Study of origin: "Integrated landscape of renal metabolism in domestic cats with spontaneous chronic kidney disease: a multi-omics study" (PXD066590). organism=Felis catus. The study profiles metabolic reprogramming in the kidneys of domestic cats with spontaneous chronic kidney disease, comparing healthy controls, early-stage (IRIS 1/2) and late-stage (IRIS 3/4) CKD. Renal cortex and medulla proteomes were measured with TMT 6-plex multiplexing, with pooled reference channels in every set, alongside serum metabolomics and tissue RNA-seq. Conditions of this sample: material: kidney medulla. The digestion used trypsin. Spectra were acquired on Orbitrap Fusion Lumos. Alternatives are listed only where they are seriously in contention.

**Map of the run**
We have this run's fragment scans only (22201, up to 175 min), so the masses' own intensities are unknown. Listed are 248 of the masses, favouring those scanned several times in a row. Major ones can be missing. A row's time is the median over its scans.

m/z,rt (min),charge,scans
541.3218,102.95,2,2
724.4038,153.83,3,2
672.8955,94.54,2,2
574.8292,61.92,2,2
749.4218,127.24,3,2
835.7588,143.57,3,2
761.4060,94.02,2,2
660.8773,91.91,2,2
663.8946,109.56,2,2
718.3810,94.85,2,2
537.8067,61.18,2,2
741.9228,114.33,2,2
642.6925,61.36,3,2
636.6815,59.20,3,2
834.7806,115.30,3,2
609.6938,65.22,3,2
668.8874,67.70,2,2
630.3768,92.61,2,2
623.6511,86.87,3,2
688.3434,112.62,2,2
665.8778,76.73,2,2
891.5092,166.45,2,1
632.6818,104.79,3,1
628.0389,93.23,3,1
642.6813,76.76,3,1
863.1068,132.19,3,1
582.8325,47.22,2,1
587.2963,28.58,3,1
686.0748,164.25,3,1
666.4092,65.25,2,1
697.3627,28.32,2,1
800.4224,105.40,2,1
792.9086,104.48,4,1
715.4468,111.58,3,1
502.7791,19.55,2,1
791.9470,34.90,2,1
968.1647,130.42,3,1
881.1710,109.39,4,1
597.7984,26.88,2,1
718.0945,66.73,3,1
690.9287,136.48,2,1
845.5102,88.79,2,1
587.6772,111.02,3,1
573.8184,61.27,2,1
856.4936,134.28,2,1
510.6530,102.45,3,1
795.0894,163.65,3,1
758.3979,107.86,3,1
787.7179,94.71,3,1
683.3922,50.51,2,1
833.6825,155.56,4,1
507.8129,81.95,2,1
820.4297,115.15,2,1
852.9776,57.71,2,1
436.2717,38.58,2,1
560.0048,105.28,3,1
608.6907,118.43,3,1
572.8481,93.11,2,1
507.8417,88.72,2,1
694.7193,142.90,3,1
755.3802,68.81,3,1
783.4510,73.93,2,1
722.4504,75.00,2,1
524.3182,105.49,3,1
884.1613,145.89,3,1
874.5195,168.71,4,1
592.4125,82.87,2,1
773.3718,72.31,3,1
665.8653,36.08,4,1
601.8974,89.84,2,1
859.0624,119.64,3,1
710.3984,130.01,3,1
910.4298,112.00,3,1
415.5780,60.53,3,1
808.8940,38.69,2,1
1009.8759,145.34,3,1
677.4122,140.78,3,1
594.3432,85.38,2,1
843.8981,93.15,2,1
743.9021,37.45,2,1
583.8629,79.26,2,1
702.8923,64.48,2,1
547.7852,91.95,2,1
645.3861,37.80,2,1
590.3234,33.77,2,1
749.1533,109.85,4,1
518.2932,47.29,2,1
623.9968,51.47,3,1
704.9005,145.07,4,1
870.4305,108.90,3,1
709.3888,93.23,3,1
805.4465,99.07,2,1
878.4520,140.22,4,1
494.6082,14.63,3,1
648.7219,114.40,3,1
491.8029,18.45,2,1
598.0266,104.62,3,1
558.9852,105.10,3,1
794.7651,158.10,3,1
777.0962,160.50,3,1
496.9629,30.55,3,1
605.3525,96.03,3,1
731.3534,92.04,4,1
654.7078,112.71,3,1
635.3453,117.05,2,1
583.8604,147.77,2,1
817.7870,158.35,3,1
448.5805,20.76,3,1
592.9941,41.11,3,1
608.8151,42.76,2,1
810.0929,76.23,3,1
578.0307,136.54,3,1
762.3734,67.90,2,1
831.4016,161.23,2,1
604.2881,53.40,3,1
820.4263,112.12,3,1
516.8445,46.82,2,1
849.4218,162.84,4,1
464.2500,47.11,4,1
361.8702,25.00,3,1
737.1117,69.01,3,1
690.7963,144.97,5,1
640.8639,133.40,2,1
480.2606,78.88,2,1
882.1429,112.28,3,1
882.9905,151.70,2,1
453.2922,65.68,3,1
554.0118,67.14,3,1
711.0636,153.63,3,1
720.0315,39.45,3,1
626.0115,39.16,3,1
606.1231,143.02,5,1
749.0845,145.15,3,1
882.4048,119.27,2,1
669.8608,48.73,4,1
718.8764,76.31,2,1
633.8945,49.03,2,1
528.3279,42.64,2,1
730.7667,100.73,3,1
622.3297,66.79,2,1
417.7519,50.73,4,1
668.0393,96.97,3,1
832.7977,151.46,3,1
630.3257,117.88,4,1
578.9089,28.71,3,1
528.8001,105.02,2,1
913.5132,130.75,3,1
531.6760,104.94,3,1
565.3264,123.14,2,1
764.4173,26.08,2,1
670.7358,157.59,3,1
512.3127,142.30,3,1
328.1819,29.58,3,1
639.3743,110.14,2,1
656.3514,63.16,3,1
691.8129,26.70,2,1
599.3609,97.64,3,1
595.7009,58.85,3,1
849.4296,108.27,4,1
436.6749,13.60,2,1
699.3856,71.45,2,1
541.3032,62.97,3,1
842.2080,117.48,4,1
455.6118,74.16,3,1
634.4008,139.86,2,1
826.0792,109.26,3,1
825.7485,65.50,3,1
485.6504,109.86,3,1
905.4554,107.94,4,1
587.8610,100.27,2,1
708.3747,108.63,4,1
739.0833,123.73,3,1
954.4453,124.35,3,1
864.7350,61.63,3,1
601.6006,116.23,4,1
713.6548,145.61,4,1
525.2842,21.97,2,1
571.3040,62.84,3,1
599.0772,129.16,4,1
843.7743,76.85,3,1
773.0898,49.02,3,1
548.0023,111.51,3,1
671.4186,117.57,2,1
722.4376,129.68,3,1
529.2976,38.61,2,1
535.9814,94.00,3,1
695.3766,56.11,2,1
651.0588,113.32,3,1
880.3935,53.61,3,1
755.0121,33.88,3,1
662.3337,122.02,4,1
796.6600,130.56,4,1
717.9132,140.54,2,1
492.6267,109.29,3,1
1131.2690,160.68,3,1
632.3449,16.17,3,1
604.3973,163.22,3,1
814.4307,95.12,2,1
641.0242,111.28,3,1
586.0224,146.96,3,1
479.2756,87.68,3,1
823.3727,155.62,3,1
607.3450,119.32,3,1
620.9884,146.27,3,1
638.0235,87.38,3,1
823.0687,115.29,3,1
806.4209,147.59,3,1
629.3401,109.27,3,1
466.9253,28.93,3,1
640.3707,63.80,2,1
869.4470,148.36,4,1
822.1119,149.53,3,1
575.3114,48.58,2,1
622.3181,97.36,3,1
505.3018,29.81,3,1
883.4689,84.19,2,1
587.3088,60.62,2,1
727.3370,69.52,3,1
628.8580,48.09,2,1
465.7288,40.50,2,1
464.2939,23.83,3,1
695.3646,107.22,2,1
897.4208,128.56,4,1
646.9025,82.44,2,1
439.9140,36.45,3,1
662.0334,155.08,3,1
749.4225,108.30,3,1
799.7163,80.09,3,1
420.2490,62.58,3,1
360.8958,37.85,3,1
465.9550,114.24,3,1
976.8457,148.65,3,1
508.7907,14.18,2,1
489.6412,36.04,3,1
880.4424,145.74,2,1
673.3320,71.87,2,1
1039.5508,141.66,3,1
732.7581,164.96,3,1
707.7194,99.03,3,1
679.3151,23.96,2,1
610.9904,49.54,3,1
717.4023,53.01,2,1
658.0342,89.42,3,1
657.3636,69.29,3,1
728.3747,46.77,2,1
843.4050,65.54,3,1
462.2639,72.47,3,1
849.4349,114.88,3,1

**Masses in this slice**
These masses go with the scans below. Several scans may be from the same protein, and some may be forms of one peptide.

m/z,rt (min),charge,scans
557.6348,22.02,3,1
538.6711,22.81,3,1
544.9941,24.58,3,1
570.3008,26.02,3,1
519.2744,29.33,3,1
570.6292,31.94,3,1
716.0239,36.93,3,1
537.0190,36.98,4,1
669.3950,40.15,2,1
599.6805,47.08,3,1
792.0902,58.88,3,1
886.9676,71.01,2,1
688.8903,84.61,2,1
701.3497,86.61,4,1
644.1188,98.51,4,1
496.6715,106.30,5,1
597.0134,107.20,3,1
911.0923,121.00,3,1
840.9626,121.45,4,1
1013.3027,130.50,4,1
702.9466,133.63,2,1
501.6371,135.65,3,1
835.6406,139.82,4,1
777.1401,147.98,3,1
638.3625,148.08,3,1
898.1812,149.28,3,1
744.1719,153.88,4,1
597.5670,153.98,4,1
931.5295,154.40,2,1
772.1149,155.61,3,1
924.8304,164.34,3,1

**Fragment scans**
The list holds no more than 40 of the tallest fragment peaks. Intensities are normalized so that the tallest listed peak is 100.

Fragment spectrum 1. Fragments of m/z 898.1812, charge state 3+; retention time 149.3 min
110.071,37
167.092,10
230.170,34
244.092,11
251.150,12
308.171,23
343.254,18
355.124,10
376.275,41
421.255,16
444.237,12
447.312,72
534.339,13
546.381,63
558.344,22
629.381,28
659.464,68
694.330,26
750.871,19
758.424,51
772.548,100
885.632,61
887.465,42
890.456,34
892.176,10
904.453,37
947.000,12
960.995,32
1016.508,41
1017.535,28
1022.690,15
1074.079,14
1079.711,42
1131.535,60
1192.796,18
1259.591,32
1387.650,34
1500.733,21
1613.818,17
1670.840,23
Suggested sequence: [TMT6plex]-ISQAEEEDQQLLGHLLLVAK[TMT6plex] (99%)
From: HIT domain-containing protein (SPAG8, A0ABI7X428)
Ion assignments: 376.275 = y1+ | 447.312 = y2+ | 546.381 = y3+ | 659.464 = y4+ | 772.548 = y5+ | 885.632 = y6+ | 1022.690 = y7+ | 1079.711 = y8+ | 1192.796 = y9+ | 343.254 = b1+ | 558.344 = b3+ | 629.381 = b4+ | 758.424 = b5+ | 887.465 = b6+ | 1016.508 = b7+ | 1131.535 = b8+ | 1259.591 = b9+ | 1387.650 = b10+ | 1500.733 = b11+ | 1613.818 = b12+ | 1670.840 = b13+ | 904.453 = b14++ | 960.995 = b15++ | 1017.535 = b16++ | 1074.079 = b17++ | 892.176 = precursor-H2O+++ | 244.092 = int. DQ | 251.150 = int. HL | 308.171 = int. LGH | 421.255 = int. LLGH | 110.071 = imm. H | 230.170 = cleaved tag

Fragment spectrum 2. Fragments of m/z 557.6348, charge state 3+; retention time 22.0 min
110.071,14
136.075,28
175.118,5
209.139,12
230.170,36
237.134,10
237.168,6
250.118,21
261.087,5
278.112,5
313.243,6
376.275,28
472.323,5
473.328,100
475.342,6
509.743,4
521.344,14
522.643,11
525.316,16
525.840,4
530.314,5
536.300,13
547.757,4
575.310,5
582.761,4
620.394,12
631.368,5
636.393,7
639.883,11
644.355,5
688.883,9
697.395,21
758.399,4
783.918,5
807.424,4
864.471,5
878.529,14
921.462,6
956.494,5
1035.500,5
Suggested sequence: NYDGK[TMT6plex]NNYPK[TMT6plex] (99%)
From: Phosphoglucomutase 2 (PGM2, A0ABI7YVM4)
Ion assignments: 376.275 = y1+ | 473.328 = y2+ | 237.168 = y2++ | 636.393 = y3+ | 864.471 = y5+ | 639.883 = y7++ | 697.395 = y8++ | 278.112 = b2+ | 807.424 = b5+ | 921.462 = b6+ | 1035.500 = b7+ | 631.368 = y7-NH3++ | 688.883 = y8-NH3++ | 261.087 = b2-NH3+ | 509.743 = b7-NH3++ | 250.118 = a2+ | 530.314 = int. DGK[TMT6plex] | 644.355 = int. DGK[TMT6plex]N | 136.075 = imm. Y | 230.170 = cleaved tag

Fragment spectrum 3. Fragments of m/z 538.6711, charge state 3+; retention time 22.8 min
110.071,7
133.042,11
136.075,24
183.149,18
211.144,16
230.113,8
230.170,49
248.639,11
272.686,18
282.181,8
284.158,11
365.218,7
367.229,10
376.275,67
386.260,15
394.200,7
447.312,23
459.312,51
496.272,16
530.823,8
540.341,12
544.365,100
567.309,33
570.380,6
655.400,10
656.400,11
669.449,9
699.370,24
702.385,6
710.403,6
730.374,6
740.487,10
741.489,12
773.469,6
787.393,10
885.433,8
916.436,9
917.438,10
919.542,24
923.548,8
Suggested sequence: TK[TMT6plex]PLATTQPAK[TMT6plex] (99%)
From: Microtubule-associated protein (MAP4, A0ABI8AQL9)
Ion assignments: 376.275 = y1+ | 447.312 = y2+ | 544.365 = y3+ | 272.686 = y3++ | 773.469 = y5+ | 459.312 = b2+ | 669.449 = b4+ | 740.487 = b5+ | 655.400 = y4-NH3+ | 183.149 = int. PL-CO | 211.144 = int. PL | 230.113 = int. TQ | 282.181 = int. PLA | 230.170 = cleaved tag

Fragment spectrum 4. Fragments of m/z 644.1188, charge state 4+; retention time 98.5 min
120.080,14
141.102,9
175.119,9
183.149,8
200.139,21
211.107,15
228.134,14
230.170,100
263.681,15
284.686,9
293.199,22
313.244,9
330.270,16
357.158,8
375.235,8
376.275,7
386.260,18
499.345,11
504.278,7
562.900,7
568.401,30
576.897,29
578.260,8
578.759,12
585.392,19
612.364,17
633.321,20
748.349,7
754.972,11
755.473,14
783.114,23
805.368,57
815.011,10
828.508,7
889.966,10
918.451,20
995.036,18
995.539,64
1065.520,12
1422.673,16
Suggested sequence: NLK[TMT6plex]PIK[TMT6plex]PMQFLGDEETVR (99%)
From: Phosphoglycerate mutase (PGAM1, A0ABI7Y6N8)
Ion assignments: 175.119 = y1+ | 375.235 = y3+ | 504.278 = y4+ | 633.321 = y5+ | 748.349 = y6+ | 805.368 = y7+ | 918.451 = y8+ | 1065.520 = y9+ | 889.966 = y13++ | 995.036 = y15++ | 228.134 = b2+ | 585.392 = b3+ | 293.199 = b3++ | 576.897 = b6++ | 754.972 = b9++ | 828.508 = b10++ | 211.107 = b2-NH3+ | 284.686 = b3-NH3++ | 200.139 = a2+ | 357.158 = int. PMQ | 568.401 = int. LK[TMT6plex]P | 120.080 = imm. F | 230.170 = cleaved tag | 755.473 = b9++ M+1

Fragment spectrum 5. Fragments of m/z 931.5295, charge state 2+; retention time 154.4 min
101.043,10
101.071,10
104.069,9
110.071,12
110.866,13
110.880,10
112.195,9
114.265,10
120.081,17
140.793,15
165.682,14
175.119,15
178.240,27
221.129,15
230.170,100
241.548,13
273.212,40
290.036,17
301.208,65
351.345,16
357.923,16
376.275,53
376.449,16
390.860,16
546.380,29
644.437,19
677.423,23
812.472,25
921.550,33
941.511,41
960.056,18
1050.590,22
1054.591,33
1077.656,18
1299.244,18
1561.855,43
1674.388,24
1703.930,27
Suggested sequence: [TMT6plex]-APTEALEIMMGLK[TMT6plex] (99%)
From: Microtubule-associated protein (MAP4, A0ABI8AQL9)
Ion assignments: 376.275 = y1+ | 546.380 = y3+ | 677.423 = y4+ | 921.550 = y6+ | 1050.590 = y7+ | 1561.855 = y12+ | 301.208 = b1+ | 812.472 = b6+ | 941.511 = b7+ | 1054.591 = b8+ | 273.212 = a1+ | 230.170 = cleaved tag

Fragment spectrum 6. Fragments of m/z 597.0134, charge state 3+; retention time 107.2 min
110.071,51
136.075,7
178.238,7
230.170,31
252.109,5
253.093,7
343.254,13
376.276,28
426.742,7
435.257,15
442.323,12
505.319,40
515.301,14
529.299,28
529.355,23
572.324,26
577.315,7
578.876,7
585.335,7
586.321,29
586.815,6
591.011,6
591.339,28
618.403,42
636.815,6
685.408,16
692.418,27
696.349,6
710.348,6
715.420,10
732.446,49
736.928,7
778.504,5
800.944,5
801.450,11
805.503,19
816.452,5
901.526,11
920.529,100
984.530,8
Suggested sequence: [TMT6plex]-LVSYLDHNLEK[TMT6plex] (99%)
From: Prosaposin (PSAP, A0ABI7YHN0)
Ion assignments: 376.276 = y1+ | 505.319 = y2+ | 618.403 = y3+ | 732.446 = y4+ | 435.257 = y5++ | 984.530 = y6+ | 343.254 = b1+ | 442.323 = b2+ | 529.355 = b3+ | 692.418 = b4+ | 805.503 = b5+ | 920.529 = b6+ | 529.299 = b7++ | 586.321 = b8++ | 715.420 = y4-NH3+ | 426.742 = y5-NH3++ | 577.315 = b8-H2O++ | 591.011 = precursor-H2O+++ | 591.339 = precursor-NH3+++ | 252.109 = int. HN | 253.093 = int. DH | 110.071 = imm. H | 136.075 = imm. Y | 230.170 = cleaved tag

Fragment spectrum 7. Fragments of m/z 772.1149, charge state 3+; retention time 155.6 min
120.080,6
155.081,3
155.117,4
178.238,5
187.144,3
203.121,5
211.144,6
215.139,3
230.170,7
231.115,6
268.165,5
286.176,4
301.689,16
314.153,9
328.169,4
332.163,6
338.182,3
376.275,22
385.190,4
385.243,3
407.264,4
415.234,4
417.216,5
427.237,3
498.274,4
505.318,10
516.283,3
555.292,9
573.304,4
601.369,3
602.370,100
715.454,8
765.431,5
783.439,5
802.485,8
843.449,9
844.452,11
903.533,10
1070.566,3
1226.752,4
Suggested sequence: VMTIAPGLFGTPLLTSLPEK[TMT6plex] (98%)
From: Ketoreductase domain-containing protein (HSD17B10, A0ABI7W894)
Ion assignments: 376.275 = y1+ | 505.318 = y2+ | 602.370 = y3+ | 301.689 = y3++ | 715.454 = y4+ | 802.485 = y5+ | 903.533 = y6+ | 1226.752 = y9+ | 231.115 = b2+ | 332.163 = b3+ | 516.283 = b5+ | 783.439 = b8+ | 314.153 = b3-H2O+ | 427.237 = b4-H2O+ | 498.274 = b5-H2O+ | 765.431 = b8-H2O+ | 1070.566 = b11-H2O+ | 203.121 = a2+ | 155.081 = int. PG | 187.144 = int. TI-CO | 211.144 = int. PL | 215.139 = int. TI | 268.165 = int. PGL | 286.176 = int. TIA | 415.234 = int. PGLF | 417.216 = int. MTIA | 573.304 = int. PGLFGT | 120.080 = imm. F | 230.170 = cleaved tag

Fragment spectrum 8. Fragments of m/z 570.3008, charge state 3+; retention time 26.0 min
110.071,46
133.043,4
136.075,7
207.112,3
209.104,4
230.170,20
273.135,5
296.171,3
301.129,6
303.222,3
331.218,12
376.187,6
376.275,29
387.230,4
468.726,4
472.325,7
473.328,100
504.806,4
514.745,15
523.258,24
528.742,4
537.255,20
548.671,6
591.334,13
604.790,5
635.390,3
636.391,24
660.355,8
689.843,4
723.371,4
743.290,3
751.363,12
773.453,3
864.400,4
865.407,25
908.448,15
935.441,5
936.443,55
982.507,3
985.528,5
Suggested sequence: [TMT6plex]-TPYC[Carbamidomethyl]NAHYPK[TMT6plex] (99%)
From: LIM and SH3 domain protein 1 (LASP1, A0ABI8AEI0)
Ion assignments: 376.275 = y1+ | 473.328 = y2+ | 636.391 = y3+ | 773.453 = y4+ | 387.230 = y4++ | 689.843 = y9++ | 331.218 = b1+ | 591.334 = b3+ | 751.363 = b4+ | 865.407 = b5+ | 936.443 = b6+ | 537.255 = b7++ | 528.742 = b7-NH3++ | 303.222 = a1+ | 723.371 = a4+ | 908.448 = a6+ | 209.104 = int. AH | 273.135 = int. HY-CO | 301.129 = int. HY | 743.290 = int. PYC[Carbamidomethyl]NAH | 110.071 = imm. H | 133.043 = imm. C(cam) | 136.075 = imm. Y | 230.170 = cleaved tag

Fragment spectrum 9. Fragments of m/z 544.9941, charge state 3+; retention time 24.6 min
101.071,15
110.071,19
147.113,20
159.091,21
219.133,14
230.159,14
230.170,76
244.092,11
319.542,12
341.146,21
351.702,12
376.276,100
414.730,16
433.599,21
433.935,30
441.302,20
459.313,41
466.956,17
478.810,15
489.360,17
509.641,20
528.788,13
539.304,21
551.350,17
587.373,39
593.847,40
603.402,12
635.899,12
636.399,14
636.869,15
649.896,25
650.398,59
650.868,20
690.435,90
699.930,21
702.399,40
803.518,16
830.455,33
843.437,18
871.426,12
Suggested sequence: K[TMT6plex]TQDQISNIK[TMT6plex] (98%)
From: LIM and SH3 domain protein 1 (LASP1, A0ABI8AEI0)
Ion assignments: 376.276 = y1+ | 489.360 = y2+ | 603.402 = y3+ | 690.435 = y4+ | 803.518 = y5+ | 459.313 = b2+ | 230.159 = b2++ | 587.373 = b3+ | 702.399 = b4+ | 351.702 = b4++ | 830.455 = b5+ | 441.302 = b2-H2O+ | 244.092 = int. QD | 101.071 = imm. Q | 230.170 = cleaved tag

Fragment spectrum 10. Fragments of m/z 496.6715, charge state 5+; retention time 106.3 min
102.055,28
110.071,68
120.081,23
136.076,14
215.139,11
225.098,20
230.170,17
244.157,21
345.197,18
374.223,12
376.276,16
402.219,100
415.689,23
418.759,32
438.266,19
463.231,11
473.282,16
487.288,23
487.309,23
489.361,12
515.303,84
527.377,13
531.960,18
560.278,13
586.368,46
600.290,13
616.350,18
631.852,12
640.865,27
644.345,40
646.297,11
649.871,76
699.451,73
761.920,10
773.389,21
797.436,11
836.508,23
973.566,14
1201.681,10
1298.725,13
Suggested sequence: [TMT6plex]-DGIEELASHPLDHHLIQLGR (99%)
From: VWFA domain-containing protein (COL6A6, A0ABI7ZNB0)
Ion assignments: 473.282 = y4+ | 586.368 = y5+ | 699.451 = y6+ | 836.508 = y7+ | 418.759 = y7++ | 973.566 = y8+ | 487.288 = y8++ | 1201.681 = y10+ | 1298.725 = y11+ | 649.871 = y11++ | 761.920 = y13++ | 797.436 = y14++ | 531.960 = y14+++ | 345.197 = b1+ | 402.219 = b2+ | 515.303 = b3+ | 644.345 = b4+ | 773.389 = b5+ | 640.865 = y11-H2O++ | 374.223 = a2+ | 487.309 = a3+ | 616.350 = a4+ | 225.098 = int. SH | 463.231 = int. HPLD | 600.290 = int. PLDHH | 102.055 = imm. E | 110.071 = imm. H | 230.170 = cleaved tag

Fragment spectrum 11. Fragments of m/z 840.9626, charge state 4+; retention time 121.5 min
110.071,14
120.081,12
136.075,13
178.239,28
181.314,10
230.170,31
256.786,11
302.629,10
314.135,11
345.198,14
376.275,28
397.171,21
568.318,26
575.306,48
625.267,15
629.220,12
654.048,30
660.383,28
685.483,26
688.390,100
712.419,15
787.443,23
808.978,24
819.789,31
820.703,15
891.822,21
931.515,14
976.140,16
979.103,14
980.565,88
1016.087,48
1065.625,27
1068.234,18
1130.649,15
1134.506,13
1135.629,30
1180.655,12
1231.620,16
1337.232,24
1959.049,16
Suggested sequence: [TMT6plex]-DMVLPTDTEVAPAK[TMT6plex]DAIPFK[TMT6plex]ETER (90%)
From: Microtubule-associated protein (MAP4, A0ABI8AQL9)
Ion assignments: 1135.629 = y7+ | 568.318 = y7++ | 660.383 = y9++ | 980.565 = y13++ | 654.048 = y13+++ | 1016.087 = y14++ | 1065.625 = y15++ | 1180.655 = y17++ | 787.443 = y17+++ | 1337.232 = y20++ | 891.822 = y20+++ | 345.198 = b1+ | 575.306 = b3+ | 688.390 = b4+ | 1231.620 = b9+ | 314.135 = int. PTD | 712.419 = int. PAK[TMT6plex]DA | 120.081 = imm. F | 230.170 = cleaved tag

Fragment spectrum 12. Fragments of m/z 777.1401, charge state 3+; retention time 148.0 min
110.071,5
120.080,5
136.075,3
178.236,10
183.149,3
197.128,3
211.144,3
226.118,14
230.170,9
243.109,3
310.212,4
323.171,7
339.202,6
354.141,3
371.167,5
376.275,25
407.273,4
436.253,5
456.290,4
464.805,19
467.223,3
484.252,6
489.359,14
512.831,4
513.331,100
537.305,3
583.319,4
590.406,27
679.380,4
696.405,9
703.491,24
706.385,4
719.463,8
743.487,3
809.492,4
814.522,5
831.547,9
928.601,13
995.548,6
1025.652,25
Suggested sequence: LVNQQLLADPLVPPQLTIK[TMT6plex] (99%)
From: NADH-ubiquinone oxidoreductase 75 kDa subunit, mitochondrial (NDUFS1, A0ABI7ZB33)
Ion assignments: 376.275 = y1+ | 489.359 = y2+ | 590.406 = y3+ | 703.491 = y4+ | 831.547 = y5+ | 928.601 = y6+ | 464.805 = y6++ | 1025.652 = y7+ | 513.331 = y7++ | 583.319 = b5+ | 696.405 = b6+ | 809.492 = b7+ | 995.548 = b9+ | 814.522 = y5-NH3+ | 407.273 = y5-H2O++ | 456.290 = y6-NH3++ | 679.380 = b6-NH3+ | 183.149 = int. PL-CO | 197.128 = int. VP | 211.144 = int. PL | 226.118 = int. PQ | 243.109 = int. NQ | 310.212 = int. PLV | 323.171 = int. PPQ | 339.202 = int. PQL | 371.167 = int. NQQ | 436.253 = int. PPQL | 484.252 = int. NQQL | 537.305 = int. PPQLT | 230.170 = cleaved tag

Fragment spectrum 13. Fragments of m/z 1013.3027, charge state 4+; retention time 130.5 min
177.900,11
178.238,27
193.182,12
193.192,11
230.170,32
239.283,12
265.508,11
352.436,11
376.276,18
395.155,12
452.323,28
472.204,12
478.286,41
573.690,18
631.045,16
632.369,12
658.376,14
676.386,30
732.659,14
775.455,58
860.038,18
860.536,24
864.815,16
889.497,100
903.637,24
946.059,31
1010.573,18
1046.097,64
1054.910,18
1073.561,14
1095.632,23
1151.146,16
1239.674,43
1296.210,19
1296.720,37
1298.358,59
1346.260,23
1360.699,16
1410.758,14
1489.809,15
Suggested sequence: [TMT6plex]-TFPTVNPSTGEVIC[Carbamidomethyl]QVAEGDK[TMT6plex]EDVDK[TMT6plex]AVK[TMT6plex] (99%)
From: Aldehyde dehydrogenase domain-containing protein (ALDH2, A0ABI8ADG5)
Ion assignments: 376.276 = y1+ | 903.637 = y4+ | 452.323 = y4++ | 860.038 = y9++ | 573.690 = y9+++ | 946.059 = y11++ | 631.045 = y11+++ | 1010.573 = y12++ | 1046.097 = y13++ | 1095.632 = y14++ | 1239.674 = y16++ | 1296.210 = y17++ | 478.286 = b2+ | 676.386 = b4+ | 775.455 = b5+ | 889.497 = b6+ | 1360.699 = b11+ | 1151.146 = y15-NH3++ | 658.376 = b4-H2O+ | 472.204 = int. PSTGE | 230.170 = cleaved tag | 860.536 = y9++ M+1 | 1296.720 = y17++ M+1

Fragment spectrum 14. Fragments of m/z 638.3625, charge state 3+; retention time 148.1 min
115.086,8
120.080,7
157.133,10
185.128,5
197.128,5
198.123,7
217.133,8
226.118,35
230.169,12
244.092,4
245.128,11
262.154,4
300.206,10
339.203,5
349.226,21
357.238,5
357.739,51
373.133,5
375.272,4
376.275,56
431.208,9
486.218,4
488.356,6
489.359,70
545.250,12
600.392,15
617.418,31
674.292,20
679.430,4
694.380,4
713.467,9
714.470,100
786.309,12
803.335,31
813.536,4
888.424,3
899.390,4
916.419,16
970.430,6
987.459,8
Suggested sequence: ALPFWNEEIVPQIK[TMT6plex] (99%)
From: Phosphoglycerate mutase (PGAM1, A0ABI7Y6N8)
Ion assignments: 376.275 = y1+ | 489.359 = y2+ | 617.418 = y3+ | 714.470 = y4+ | 357.739 = y4++ | 813.536 = y5+ | 185.128 = b2+ | 987.459 = b8+ | 600.392 = y3-NH3+ | 349.226 = y4-NH3++ | 970.430 = b8-NH3+ | 157.133 = a2+ | 197.128 = int. VP | 198.123 = int. PQ-CO | 217.133 = int. PF-CO | 226.118 = int. PQ | 244.092 = int. NE | 245.128 = int. PF | 339.203 = int. PQI | 373.133 = int. NEE | 431.208 = int. PFW | 486.218 = int. NEEI | 545.250 = int. PFWN | 674.292 = int. PFWNE | 803.335 = int. PFWNEE | 120.080 = imm. F | 230.169 = cleaved tag

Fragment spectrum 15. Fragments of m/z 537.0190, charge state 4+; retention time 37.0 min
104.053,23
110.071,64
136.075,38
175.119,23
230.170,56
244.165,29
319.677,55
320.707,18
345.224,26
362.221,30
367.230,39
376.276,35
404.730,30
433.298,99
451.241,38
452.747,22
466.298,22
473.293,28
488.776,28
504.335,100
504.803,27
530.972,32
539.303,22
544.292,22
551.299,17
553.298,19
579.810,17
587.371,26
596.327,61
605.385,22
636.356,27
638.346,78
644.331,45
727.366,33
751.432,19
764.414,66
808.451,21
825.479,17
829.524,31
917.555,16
Suggested sequence: [TMT6plex]-SGVYQHVTGEMMGGHAVR (99%)
From: Cathepsin B (CTSB, A0ABI7WT34)
Ion assignments: 175.119 = y1+ | 345.224 = y3+ | 539.303 = y5+ | 596.327 = y6+ | 727.366 = y7+ | 473.293 = b3+ | 636.356 = b4+ | 764.414 = b5+ | 451.241 = b6++ | 551.299 = b8++ | 579.810 = b9++ | 644.331 = b10++ | 104.053 = imm. M | 110.071 = imm. H | 136.075 = imm. Y | 230.170 = cleaved tag

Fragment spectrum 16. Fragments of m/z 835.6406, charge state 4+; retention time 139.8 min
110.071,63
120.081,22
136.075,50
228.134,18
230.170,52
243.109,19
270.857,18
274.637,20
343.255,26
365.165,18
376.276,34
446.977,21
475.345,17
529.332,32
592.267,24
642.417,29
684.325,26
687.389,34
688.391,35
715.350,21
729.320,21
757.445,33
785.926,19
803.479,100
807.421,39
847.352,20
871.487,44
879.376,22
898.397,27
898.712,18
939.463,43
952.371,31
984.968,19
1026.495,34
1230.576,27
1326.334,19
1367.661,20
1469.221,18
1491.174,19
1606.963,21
Suggested sequence: [TMT6plex]-LWLDNTENDLNQGDDHGFSPLHWAC[Carbamidomethyl]R (90%)
From: Scaffold protein ILK (ILK, A0ABI7Z7G9)
Ion assignments: 592.267 = y4+ | 729.320 = y5+ | 365.165 = y5++ | 939.463 = y7+ | 1026.495 = y8+ | 1230.576 = y10+ | 684.325 = y11++ | 343.255 = b1+ | 529.332 = b2+ | 642.417 = b3+ | 757.445 = b4+ | 871.487 = b5+ | 110.071 = imm. H | 120.081 = imm. F | 230.170 = cleaved tag

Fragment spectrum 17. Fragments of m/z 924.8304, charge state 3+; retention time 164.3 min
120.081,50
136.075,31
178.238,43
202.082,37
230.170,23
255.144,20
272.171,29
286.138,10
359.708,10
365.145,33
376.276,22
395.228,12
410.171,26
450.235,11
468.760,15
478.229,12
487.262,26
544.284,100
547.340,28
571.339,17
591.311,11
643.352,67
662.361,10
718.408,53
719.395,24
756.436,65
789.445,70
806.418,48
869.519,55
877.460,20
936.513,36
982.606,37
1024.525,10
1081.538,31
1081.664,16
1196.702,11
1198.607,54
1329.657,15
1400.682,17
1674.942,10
Suggested sequence: SNYLLNTTIAGVEEADVLLLVGTNPR (99%)
From: NADH-ubiquinone oxidoreductase 75 kDa subunit, mitochondrial (NDUFS1, A0ABI7ZB33)
Ion assignments: 272.171 = y2+ | 487.262 = y4+ | 544.284 = y5+ | 643.352 = y6+ | 756.436 = y7+ | 869.519 = y8+ | 982.606 = y9+ | 1081.664 = y10+ | 1196.702 = y11+ | 202.082 = b2+ | 365.145 = b3+ | 478.229 = b4+ | 591.311 = b5+ | 255.144 = y2-NH3+ | 450.235 = a4+ | 286.138 = int. GVE | 136.075 = imm. Y

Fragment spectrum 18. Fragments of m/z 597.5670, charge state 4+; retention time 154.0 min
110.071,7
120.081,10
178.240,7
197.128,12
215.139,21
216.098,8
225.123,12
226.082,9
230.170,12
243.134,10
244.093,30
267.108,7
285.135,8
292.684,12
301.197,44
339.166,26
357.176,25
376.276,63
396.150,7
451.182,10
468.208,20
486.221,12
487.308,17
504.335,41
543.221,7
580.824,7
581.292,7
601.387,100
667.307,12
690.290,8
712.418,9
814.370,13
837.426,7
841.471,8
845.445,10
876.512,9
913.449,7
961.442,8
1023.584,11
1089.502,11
Suggested sequence: ELNELVSAIEEHFFQPQK[TMT6plex] (99%)
From: Phosphoglucomutase 2 (PGM2, A0ABI7YVM4)
Ion assignments: 376.276 = y1+ | 504.335 = y2+ | 601.387 = y3+ | 301.197 = y3++ | 876.512 = y5+ | 1023.584 = y6+ | 580.824 = y7++ | 845.445 = y12++ | 243.134 = b2+ | 357.176 = b3+ | 486.221 = b4+ | 487.308 = y2-NH3+ | 292.684 = y3-NH3++ | 712.418 = y4-NH3+ | 225.123 = b2-H2O+ | 339.166 = b3-H2O+ | 468.208 = b4-H2O+ | 581.292 = b5-H2O+ | 215.139 = a2+ | 216.098 = int. NE-CO | 226.082 = int. NE-H2O | 244.093 = int. NE | 267.108 = int. EH | 285.135 = int. HF | 396.150 = int. EEH | 543.221 = int. EEHF | 110.071 = imm. H | 120.081 = imm. F | 230.170 = cleaved tag

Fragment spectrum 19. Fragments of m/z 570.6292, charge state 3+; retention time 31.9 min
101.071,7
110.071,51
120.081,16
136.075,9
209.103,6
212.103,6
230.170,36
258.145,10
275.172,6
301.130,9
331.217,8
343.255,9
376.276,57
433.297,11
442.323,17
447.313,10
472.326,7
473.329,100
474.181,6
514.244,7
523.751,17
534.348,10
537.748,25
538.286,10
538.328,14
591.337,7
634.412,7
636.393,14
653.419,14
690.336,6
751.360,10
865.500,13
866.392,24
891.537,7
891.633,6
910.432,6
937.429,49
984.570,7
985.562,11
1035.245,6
Compared with scan 8, this peptide measures about 0.99 Da heavier. Recurring here: scan 8's b1+, b3+, b4+, y1+, y2+ and y3+. Moved by the same mass, divided by the ion's charge: scan 8's b5+ to 866.392, b6+ to 937.429, b7++ to 537.748, y9++ to 690.336.
Suggested sequence: [TMT6plex]-TPYC[Carbamidomethyl]N[Deamidated]AHYPK[TMT6plex] (99%)
From: LIM and SH3 domain protein 1 (LASP1, A0ABI8AEI0)
Ion assignments: 376.276 = y1+ | 473.329 = y2+ | 636.393 = y3+ | 690.336 = y9++ | 331.217 = b1+ | 591.337 = b3+ | 751.360 = b4+ | 866.392 = b5+ | 937.429 = b6+ | 537.748 = b7++ | 209.103 = int. AH | 301.130 = int. HY | 110.071 = imm. H | 136.075 = imm. Y | 230.170 = cleaved tag

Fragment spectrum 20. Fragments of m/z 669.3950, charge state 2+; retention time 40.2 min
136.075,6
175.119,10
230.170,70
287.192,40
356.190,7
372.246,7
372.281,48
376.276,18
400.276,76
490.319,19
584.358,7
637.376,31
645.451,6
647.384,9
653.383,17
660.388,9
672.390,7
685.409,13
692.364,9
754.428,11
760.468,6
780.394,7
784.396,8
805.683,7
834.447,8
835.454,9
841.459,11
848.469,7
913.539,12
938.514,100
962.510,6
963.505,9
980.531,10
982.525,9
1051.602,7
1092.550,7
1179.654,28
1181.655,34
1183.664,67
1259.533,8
Suggested sequence: [TMT6plex]-GLPSTYNK[TMT6plex] (99%)
From: Argininosuccinate lyase (ASL, A0ABI7XXS6)
Ion assignments: 376.276 = y1+ | 490.319 = y2+ | 653.383 = y3+ | 754.428 = y4+ | 841.459 = y5+ | 938.514 = y6+ | 1051.602 = y7+ | 287.192 = b1+ | 400.276 = b2+ | 584.358 = b4+ | 685.409 = b5+ | 848.469 = b6+ | 962.510 = b7+ | 372.281 = a2+ | 660.388 = precursor-H2O++ | 136.075 = imm. Y | 230.170 = cleaved tag

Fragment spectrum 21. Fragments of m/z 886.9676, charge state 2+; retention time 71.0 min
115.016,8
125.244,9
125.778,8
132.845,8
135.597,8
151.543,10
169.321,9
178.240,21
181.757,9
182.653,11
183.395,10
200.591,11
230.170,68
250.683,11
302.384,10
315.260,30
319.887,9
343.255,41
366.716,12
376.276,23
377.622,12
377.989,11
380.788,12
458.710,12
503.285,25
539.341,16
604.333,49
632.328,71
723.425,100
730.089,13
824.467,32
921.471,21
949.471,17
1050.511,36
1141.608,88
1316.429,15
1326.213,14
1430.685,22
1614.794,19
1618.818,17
Suggested sequence: [TMT6plex]-IC[Carbamidomethyl]EPGYTPSYK[TMT6plex] (99%)
From: Cathepsin B (CTSB, A0ABI7WT34)
Ion assignments: 376.276 = y1+ | 539.341 = y2+ | 723.425 = y4+ | 824.467 = y5+ | 1141.608 = y8+ | 1430.685 = y10+ | 343.255 = b1+ | 503.285 = b2+ | 632.328 = b3+ | 949.471 = b6+ | 1050.511 = b7+ | 315.260 = a1+ | 604.333 = a3+ | 921.471 = a6+ | 230.170 = cleaved tag

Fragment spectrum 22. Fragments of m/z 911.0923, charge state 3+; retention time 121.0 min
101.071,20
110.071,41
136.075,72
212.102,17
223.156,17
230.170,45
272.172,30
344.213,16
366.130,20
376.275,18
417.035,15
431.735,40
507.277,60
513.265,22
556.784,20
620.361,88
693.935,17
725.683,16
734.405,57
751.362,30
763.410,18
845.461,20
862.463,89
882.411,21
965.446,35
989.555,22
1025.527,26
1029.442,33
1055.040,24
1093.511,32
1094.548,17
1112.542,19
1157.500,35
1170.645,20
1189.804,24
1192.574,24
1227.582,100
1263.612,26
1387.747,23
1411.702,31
Suggested sequence: [TMT6plex]-NYINQYSDIAVQMMM[Oxidation]HM[Oxidation]QPR (25%) / [TMT6plex]-NYINQYSDIAVQMM[Oxidation]MHM[Oxidation]QPR (20%) / [TMT6plex]-NYINQYSDIAVQMM[Oxidation]M[Oxidation]HMQPR (15%) / [TMT6plex]-NYINQYSDIAVQM[Oxidation]MMHM[Oxidation]QPR (15%)
Too few site-determining ions to place the modification firmly.
From: Prosaposin (PSAP, A0ABI7YHN0), if the peptide is right
Ion assignments (top candidate): 272.172 = y2+ | 344.213 = b1+ | 507.277 = b2+ | 620.361 = b3+ | 734.405 = b4+ | 862.463 = b5+ | 1025.527 = b6+ | 1227.582 = b8+ | 1411.702 = b10+ | 1029.442 = y8-CH4SO+ | 1157.500 = y9-CH4SO+ | 1094.548 = b7-H2O+ | 366.130 = int. YSD | 101.071 = imm. Q | 110.071 = imm. H | 136.075 = imm. Y | 230.170 = cleaved tag

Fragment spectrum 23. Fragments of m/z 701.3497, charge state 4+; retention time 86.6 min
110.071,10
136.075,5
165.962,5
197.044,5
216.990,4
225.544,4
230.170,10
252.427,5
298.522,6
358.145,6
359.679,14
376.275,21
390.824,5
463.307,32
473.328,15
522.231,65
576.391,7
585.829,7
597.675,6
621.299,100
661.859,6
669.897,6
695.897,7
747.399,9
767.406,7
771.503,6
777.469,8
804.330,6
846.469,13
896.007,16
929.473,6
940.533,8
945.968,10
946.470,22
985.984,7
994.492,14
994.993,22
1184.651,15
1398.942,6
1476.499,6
Suggested sequence: RSYDVPPPPMEPDHPFYSNISK[TMT6plex] (99%)
From: Phosphoglycerate mutase (PGAM1, A0ABI7Y6N8)
Ion assignments: 376.275 = y1+ | 463.307 = y2+ | 576.391 = y3+ | 777.469 = y5+ | 940.533 = y6+ | 1184.651 = y8+ | 767.406 = y11++ | 945.968 = y14++ | 994.492 = y15++ | 522.231 = b4+ | 621.299 = b5+ | 359.679 = b6++ | 985.984 = y15-NH3++ | 358.145 = int. PME | 110.071 = imm. H | 136.075 = imm. Y | 230.170 = cleaved tag | 946.470 = y14++ M+1 | 994.993 = y15++ M+1

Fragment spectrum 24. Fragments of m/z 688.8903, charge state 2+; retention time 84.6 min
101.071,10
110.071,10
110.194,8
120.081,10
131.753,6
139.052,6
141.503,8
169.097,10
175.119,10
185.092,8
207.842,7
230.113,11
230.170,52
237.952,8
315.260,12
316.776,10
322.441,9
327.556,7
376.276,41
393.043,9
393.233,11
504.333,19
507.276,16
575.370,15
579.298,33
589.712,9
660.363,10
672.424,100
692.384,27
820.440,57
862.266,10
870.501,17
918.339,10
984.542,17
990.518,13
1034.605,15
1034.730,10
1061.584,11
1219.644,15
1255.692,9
Suggested sequence: [TMT6plex]-YNPIGESVLR (80%)
From: AMP deaminase (SIN3B, A0ABI7ZUY6), if the peptide is right
Ion assignments: 175.119 = y1+ | 660.363 = y6+ | 870.501 = y8+ | 984.542 = y9+ | 393.233 = b1+ | 507.276 = b2+ | 990.518 = b7+ | 230.170 = cleaved tag

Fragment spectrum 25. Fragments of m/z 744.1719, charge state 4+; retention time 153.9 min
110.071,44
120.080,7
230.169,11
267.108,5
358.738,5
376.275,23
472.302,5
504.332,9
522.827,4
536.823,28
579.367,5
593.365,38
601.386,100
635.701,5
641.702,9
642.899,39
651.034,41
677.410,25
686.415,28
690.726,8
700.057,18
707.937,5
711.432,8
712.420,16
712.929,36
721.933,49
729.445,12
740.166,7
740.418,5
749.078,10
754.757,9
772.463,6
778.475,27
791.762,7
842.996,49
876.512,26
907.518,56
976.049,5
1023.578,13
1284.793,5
Against scan 18, the neutral mass is about 586.42 Da heavier. Recurring here: scan 18's y1+, y2+, y3+, y5+ and y6+.
Suggested sequence: [TMT6plex]-K[TMT6plex]ELNELVSAIEEHFFQPQK[TMT6plex] (99%)
From: Phosphoglucomutase 2 (PGM2, A0ABI7YVM4)
Ion assignments: 376.275 = y1+ | 504.332 = y2+ | 601.386 = y3+ | 729.445 = y4+ | 876.512 = y5+ | 1023.578 = y6+ | 358.738 = b2++ | 472.302 = b4++ | 536.823 = b5++ | 593.365 = b6++ | 1284.793 = b7+ | 642.899 = b7++ | 686.415 = b8++ | 721.933 = b9++ | 778.475 = b10++ | 842.996 = b11++ | 907.518 = b12++ | 976.049 = b13++ | 651.034 = b13+++ | 700.057 = b14+++ | 749.078 = b15+++ | 791.762 = b16+++ | 711.432 = y4-H2O+ | 712.420 = y4-NH3+ | 677.410 = b8-H2O++ | 712.929 = b9-H2O++ | 267.108 = int. EH | 110.071 = imm. H | 120.080 = imm. F | 230.169 = cleaved tag

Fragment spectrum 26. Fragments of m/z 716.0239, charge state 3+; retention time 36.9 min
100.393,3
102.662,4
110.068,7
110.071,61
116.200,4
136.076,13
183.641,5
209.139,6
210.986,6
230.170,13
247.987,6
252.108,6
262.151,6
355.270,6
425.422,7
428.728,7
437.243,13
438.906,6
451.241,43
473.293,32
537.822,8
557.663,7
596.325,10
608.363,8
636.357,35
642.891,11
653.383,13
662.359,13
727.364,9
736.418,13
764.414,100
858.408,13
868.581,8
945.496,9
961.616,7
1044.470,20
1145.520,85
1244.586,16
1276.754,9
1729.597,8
Suggested sequence: [TMT6plex]-SGVYQHVTGEMMGGHAVR selected as M+1 (99%)
From: Cathepsin B (CTSB, A0ABI7WT34)
Ion assignments: 596.325 = y6+ | 727.364 = y7+ | 858.408 = y8+ | 1044.470 = y10+ | 1145.520 = y11+ | 1244.586 = y12+ | 473.293 = b3+ | 636.357 = b4+ | 764.414 = b5+ | 451.241 = b6++ | 608.363 = a4+ | 736.418 = a5+ | 252.108 = int. GGH | 110.071 = imm. H | 136.076 = imm. Y | 230.170 = cleaved tag

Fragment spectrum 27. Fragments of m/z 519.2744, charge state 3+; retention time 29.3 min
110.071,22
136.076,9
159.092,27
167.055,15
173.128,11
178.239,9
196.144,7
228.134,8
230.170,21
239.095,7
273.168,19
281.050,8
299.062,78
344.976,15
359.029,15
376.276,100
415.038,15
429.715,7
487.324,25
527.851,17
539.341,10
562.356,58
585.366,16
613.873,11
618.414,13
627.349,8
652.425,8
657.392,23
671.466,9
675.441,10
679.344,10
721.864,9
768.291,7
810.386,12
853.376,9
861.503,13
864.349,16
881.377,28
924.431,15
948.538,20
Suggested sequence: LNENHSGELWK[TMT6plex] (99%)
From: Scaffold protein ILK (ILK, A0ABI7Z7G9)
Ion assignments: 376.276 = y1+ | 562.356 = y2+ | 675.441 = y3+ | 861.503 = y5+ | 948.538 = y6+ | 721.864 = y10++ | 228.134 = b2+ | 881.377 = b8+ | 273.168 = y2-NH3++ | 864.349 = b8-NH3+ | 853.376 = a8+ | 110.071 = imm. H | 159.092 = imm. W | 230.170 = cleaved tag

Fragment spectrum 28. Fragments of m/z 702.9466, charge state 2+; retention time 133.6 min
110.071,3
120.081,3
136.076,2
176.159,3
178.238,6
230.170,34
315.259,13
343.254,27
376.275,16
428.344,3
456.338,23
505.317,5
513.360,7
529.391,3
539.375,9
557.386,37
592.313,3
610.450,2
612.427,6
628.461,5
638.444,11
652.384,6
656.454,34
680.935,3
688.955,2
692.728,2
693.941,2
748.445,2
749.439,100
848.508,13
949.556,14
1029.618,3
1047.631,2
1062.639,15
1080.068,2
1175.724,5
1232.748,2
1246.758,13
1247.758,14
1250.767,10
Suggested sequence: [TMT6plex]-LLTVPFEK[TMT6plex] (99%)
From: 6-phosphogluconolactonase (PGLS, A0ABI8AAY0)
Ion assignments: 376.275 = y1+ | 505.317 = y2+ | 652.384 = y3+ | 749.439 = y4+ | 848.508 = y5+ | 949.556 = y6+ | 1062.639 = y7+ | 343.254 = b1+ | 456.338 = b2+ | 557.386 = b3+ | 656.454 = b4+ | 1029.618 = b7+ | 539.375 = b3-H2O+ | 638.444 = b4-H2O+ | 315.259 = a1+ | 428.344 = a2+ | 529.391 = a3+ | 628.461 = a4+ | 693.941 = precursor-H2O++ | 120.081 = imm. F | 230.170 = cleaved tag

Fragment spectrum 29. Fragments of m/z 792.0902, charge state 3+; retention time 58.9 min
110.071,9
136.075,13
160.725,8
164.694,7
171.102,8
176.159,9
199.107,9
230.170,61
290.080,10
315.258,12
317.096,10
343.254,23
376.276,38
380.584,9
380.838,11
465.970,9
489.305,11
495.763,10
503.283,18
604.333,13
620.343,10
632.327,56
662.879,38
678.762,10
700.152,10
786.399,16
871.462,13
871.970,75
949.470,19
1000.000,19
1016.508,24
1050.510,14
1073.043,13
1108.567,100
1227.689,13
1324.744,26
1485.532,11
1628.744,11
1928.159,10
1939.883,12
Relative to scan 21, the neutral mass is about 601.33 Da heavier. Shared peaks include scan 21's b1+, b2+, b3+, b6+, b7+ and y1+. Moved by the same mass: scan 21's y4+ to 1324.744 (y7+ here).
Suggested sequence: [TMT6plex]-IC[Carbamidomethyl]EPGYTPSYK[TMT6plex]EDK[TMT6plex] (99%)
From: Cathepsin B (CTSB, A0ABI7WT34)
Ion assignments: 376.276 = y1+ | 620.343 = y3+ | 489.305 = y4++ | 1227.689 = y6+ | 1324.744 = y7+ | 662.879 = y7++ | 871.970 = y11++ | 1016.508 = y13++ | 343.254 = b1+ | 503.283 = b2+ | 632.327 = b3+ | 786.399 = b5+ | 949.470 = b6+ | 1050.510 = b7+ | 1000.000 = b13++ | 315.258 = a1+ | 604.333 = a3+ | 199.107 = int. TP | 290.080 = int. C[Carbamidomethyl]E | 136.075 = imm. Y | 230.170 = cleaved tag

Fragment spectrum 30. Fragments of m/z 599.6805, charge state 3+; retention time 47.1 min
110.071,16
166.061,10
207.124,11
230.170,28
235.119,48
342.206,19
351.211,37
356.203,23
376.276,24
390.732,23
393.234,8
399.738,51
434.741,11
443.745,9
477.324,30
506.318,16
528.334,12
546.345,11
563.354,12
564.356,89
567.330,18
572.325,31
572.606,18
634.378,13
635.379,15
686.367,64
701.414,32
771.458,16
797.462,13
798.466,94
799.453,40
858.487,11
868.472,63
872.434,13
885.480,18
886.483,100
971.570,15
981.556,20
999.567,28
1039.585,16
Suggested sequence: [TMT6plex]-GAVDGGLSIPHSTK[TMT6plex] (99%)
From: Large ribosomal subunit protein uL18 (RPL5, A0ABI7XNL3)
Ion assignments: 376.276 = y1+ | 477.324 = y2+ | 564.356 = y3+ | 701.414 = y4+ | 351.211 = y4++ | 798.466 = y5+ | 399.738 = y5++ | 572.325 = b4+ | 686.367 = b6+ | 799.453 = b7+ | 886.483 = b8+ | 999.567 = b9+ | 546.345 = y3-H2O+ | 342.206 = y4-H2O++ | 390.732 = y5-H2O++ | 868.472 = b8-H2O+ | 981.556 = b9-H2O+ | 771.458 = a7+ | 858.487 = a8+ | 971.570 = a9+ | 207.124 = int. PH-CO | 235.119 = int. PH | 110.071 = imm. H | 230.170 = cleaved tag

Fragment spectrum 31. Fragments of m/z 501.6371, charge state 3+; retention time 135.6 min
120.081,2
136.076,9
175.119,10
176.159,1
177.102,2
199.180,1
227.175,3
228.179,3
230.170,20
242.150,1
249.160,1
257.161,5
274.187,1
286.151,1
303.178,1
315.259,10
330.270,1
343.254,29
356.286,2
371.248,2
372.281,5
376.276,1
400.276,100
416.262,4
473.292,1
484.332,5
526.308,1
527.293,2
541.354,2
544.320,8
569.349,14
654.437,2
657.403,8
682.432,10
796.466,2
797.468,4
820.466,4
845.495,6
Suggested sequence: [TMT6plex]-LPEIYLQLQR selected as M+1 (99%)
From: EH domain containing 4 (EHD4, A0ABI7XMM9)
Ion assignments: 175.119 = y1+ | 303.178 = y2+ | 416.262 = y3+ | 544.320 = y4+ | 657.403 = y5+ | 820.466 = y6+ | 343.254 = b1+ | 569.349 = b3+ | 682.432 = b4+ | 845.495 = b5+ | 286.151 = y2-NH3+ | 526.308 = y4-H2O+ | 527.293 = y4-NH3+ | 315.259 = a1+ | 541.354 = a3+ | 654.437 = a4+ | 242.150 = int. LQ | 136.076 = imm. Y | 230.170 = cleaved tag

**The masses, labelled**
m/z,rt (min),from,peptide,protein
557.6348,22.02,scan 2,NYDGK[TMT6plex]NNYPK[TMT6plex],PGM2
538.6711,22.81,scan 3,TK[TMT6plex]PLATTQPAK[TMT6plex],MAP4
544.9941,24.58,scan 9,K[TMT6plex]TQDQISNIK[TMT6plex],LASP1
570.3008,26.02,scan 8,[TMT6plex]-TPYC[Carbamidomethyl]NAHYPK[TMT6plex],LASP1
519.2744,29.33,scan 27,LNENHSGELWK[TMT6plex],ILK
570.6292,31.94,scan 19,[TMT6plex]-TPYC[Carbamidomethyl]N[Deamidated]AHYPK[TMT6plex],LASP1
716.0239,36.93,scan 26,[TMT6plex]-SGVYQHVTGEMMGGHAVR selected as M+1,CTSB
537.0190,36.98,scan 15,[TMT6plex]-SGVYQHVTGEMMGGHAVR,CTSB
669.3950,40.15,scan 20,[TMT6plex]-GLPSTYNK[TMT6plex],ASL
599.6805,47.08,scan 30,[TMT6plex]-GAVDGGLSIPHSTK[TMT6plex],RPL5
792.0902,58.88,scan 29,[TMT6plex]-IC[Carbamidomethyl]EPGYTPSYK[TMT6plex]EDK[TMT6plex],CTSB
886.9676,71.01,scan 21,[TMT6plex]-IC[Carbamidomethyl]EPGYTPSYK[TMT6plex],CTSB
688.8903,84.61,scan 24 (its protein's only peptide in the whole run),[TMT6plex]-YNPIGESVLR (uncertain),"SIN3B, if the peptide is right (rests on one peptide)"
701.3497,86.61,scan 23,RSYDVPPPPMEPDHPFYSNISK[TMT6plex],PGAM1
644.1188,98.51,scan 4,NLK[TMT6plex]PIK[TMT6plex]PMQFLGDEETVR,PGAM1
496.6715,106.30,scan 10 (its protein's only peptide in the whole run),[TMT6plex]-DGIEELASHPLDHHLIQLGR,COL6A6 (rests on one peptide)
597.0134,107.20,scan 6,[TMT6plex]-LVSYLDHNLEK[TMT6plex],PSAP
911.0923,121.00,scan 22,[TMT6plex]-NYINQYSDIAVQMMM[Oxidation]HM[Oxidation]QPR (only a guess),"PSAP, if the peptide is right"
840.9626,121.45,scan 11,[TMT6plex]-DMVLPTDTEVAPAK[TMT6plex]DAIPFK[TMT6plex]ETER,MAP4
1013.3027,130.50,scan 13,[TMT6plex]-TFPTVNPSTGEVIC[Carbamidomethyl]QVAEGDK[TMT6plex]EDVDK[TMT6plex]AVK[TMT6plex],ALDH2
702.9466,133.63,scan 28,[TMT6plex]-LLTVPFEK[TMT6plex],PGLS
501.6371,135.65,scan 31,[TMT6plex]-LPEIYLQLQR selected as M+1,EHD4
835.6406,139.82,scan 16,[TMT6plex]-LWLDNTENDLNQGDDHGFSPLHWAC[Carbamidomethyl]R,ILK
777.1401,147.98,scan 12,LVNQQLLADPLVPPQLTIK[TMT6plex],NDUFS1
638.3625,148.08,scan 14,ALPFWNEEIVPQIK[TMT6plex],PGAM1
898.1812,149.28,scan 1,[TMT6plex]-ISQAEEEDQQLLGHLLLVAK[TMT6plex],SPAG8
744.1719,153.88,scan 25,[TMT6plex]-K[TMT6plex]ELNELVSAIEEHFFQPQK[TMT6plex],PGM2
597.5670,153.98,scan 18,ELNELVSAIEEHFFQPQK[TMT6plex],PGM2
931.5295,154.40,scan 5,[TMT6plex]-APTEALEIMMGLK[TMT6plex],MAP4
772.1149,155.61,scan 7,VMTIAPGLFGTPLLTSLPEK[TMT6plex],HSD17B10
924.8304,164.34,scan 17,SNYLLNTTIAGVEEADVLLLVGTNPR,NDUFS1

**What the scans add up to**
- Scans 2, 18 and 25: 3 peptides of Phosphoglucomutase 2 (PGM2, A0ABI7YVM4). These scans cover residues 499-508 and 586-604 of its 612 residues.
- Scans 3, 5 and 11: 3 peptides of Microtubule-associated protein (MAP4, A0ABI8AQL9). These scans cover residues 237-249, 336-359 and 684-694 of its 1134 residues.
- Scans 4, 14 and 23: 3 peptides of Phosphoglycerate mutase (PGAM1, A0ABI7Y6N8). These scans cover residues 195-216, 241-254 and 301-318 of its 332 residues.
- Scans 8, 9 and 19: 2 peptides of LIM and SH3 domain protein 1 (LASP1, A0ABI8AEI0). These scans cover residues 50-59 and 112-121 of its 261 residues.
- Scans 12 and 17: 2 peptides of NADH-ubiquinone oxidoreductase 75 kDa subunit, mitochondrial (NDUFS1, A0ABI7ZB33). These scans cover residues 347-372 and 638-656 of its 691 residues.
- Scans 15, 21, 26 and 29: 3 peptides of Cathepsin B (CTSB, A0ABI7WT34). These scans cover residues 210-223 and 264-281 of its 339 residues.
- Scans 16 and 27: 2 peptides of Scaffold protein ILK (ILK, A0ABI7Z7G9). These scans cover residues 18-43 and 167-177 of its 420 residues.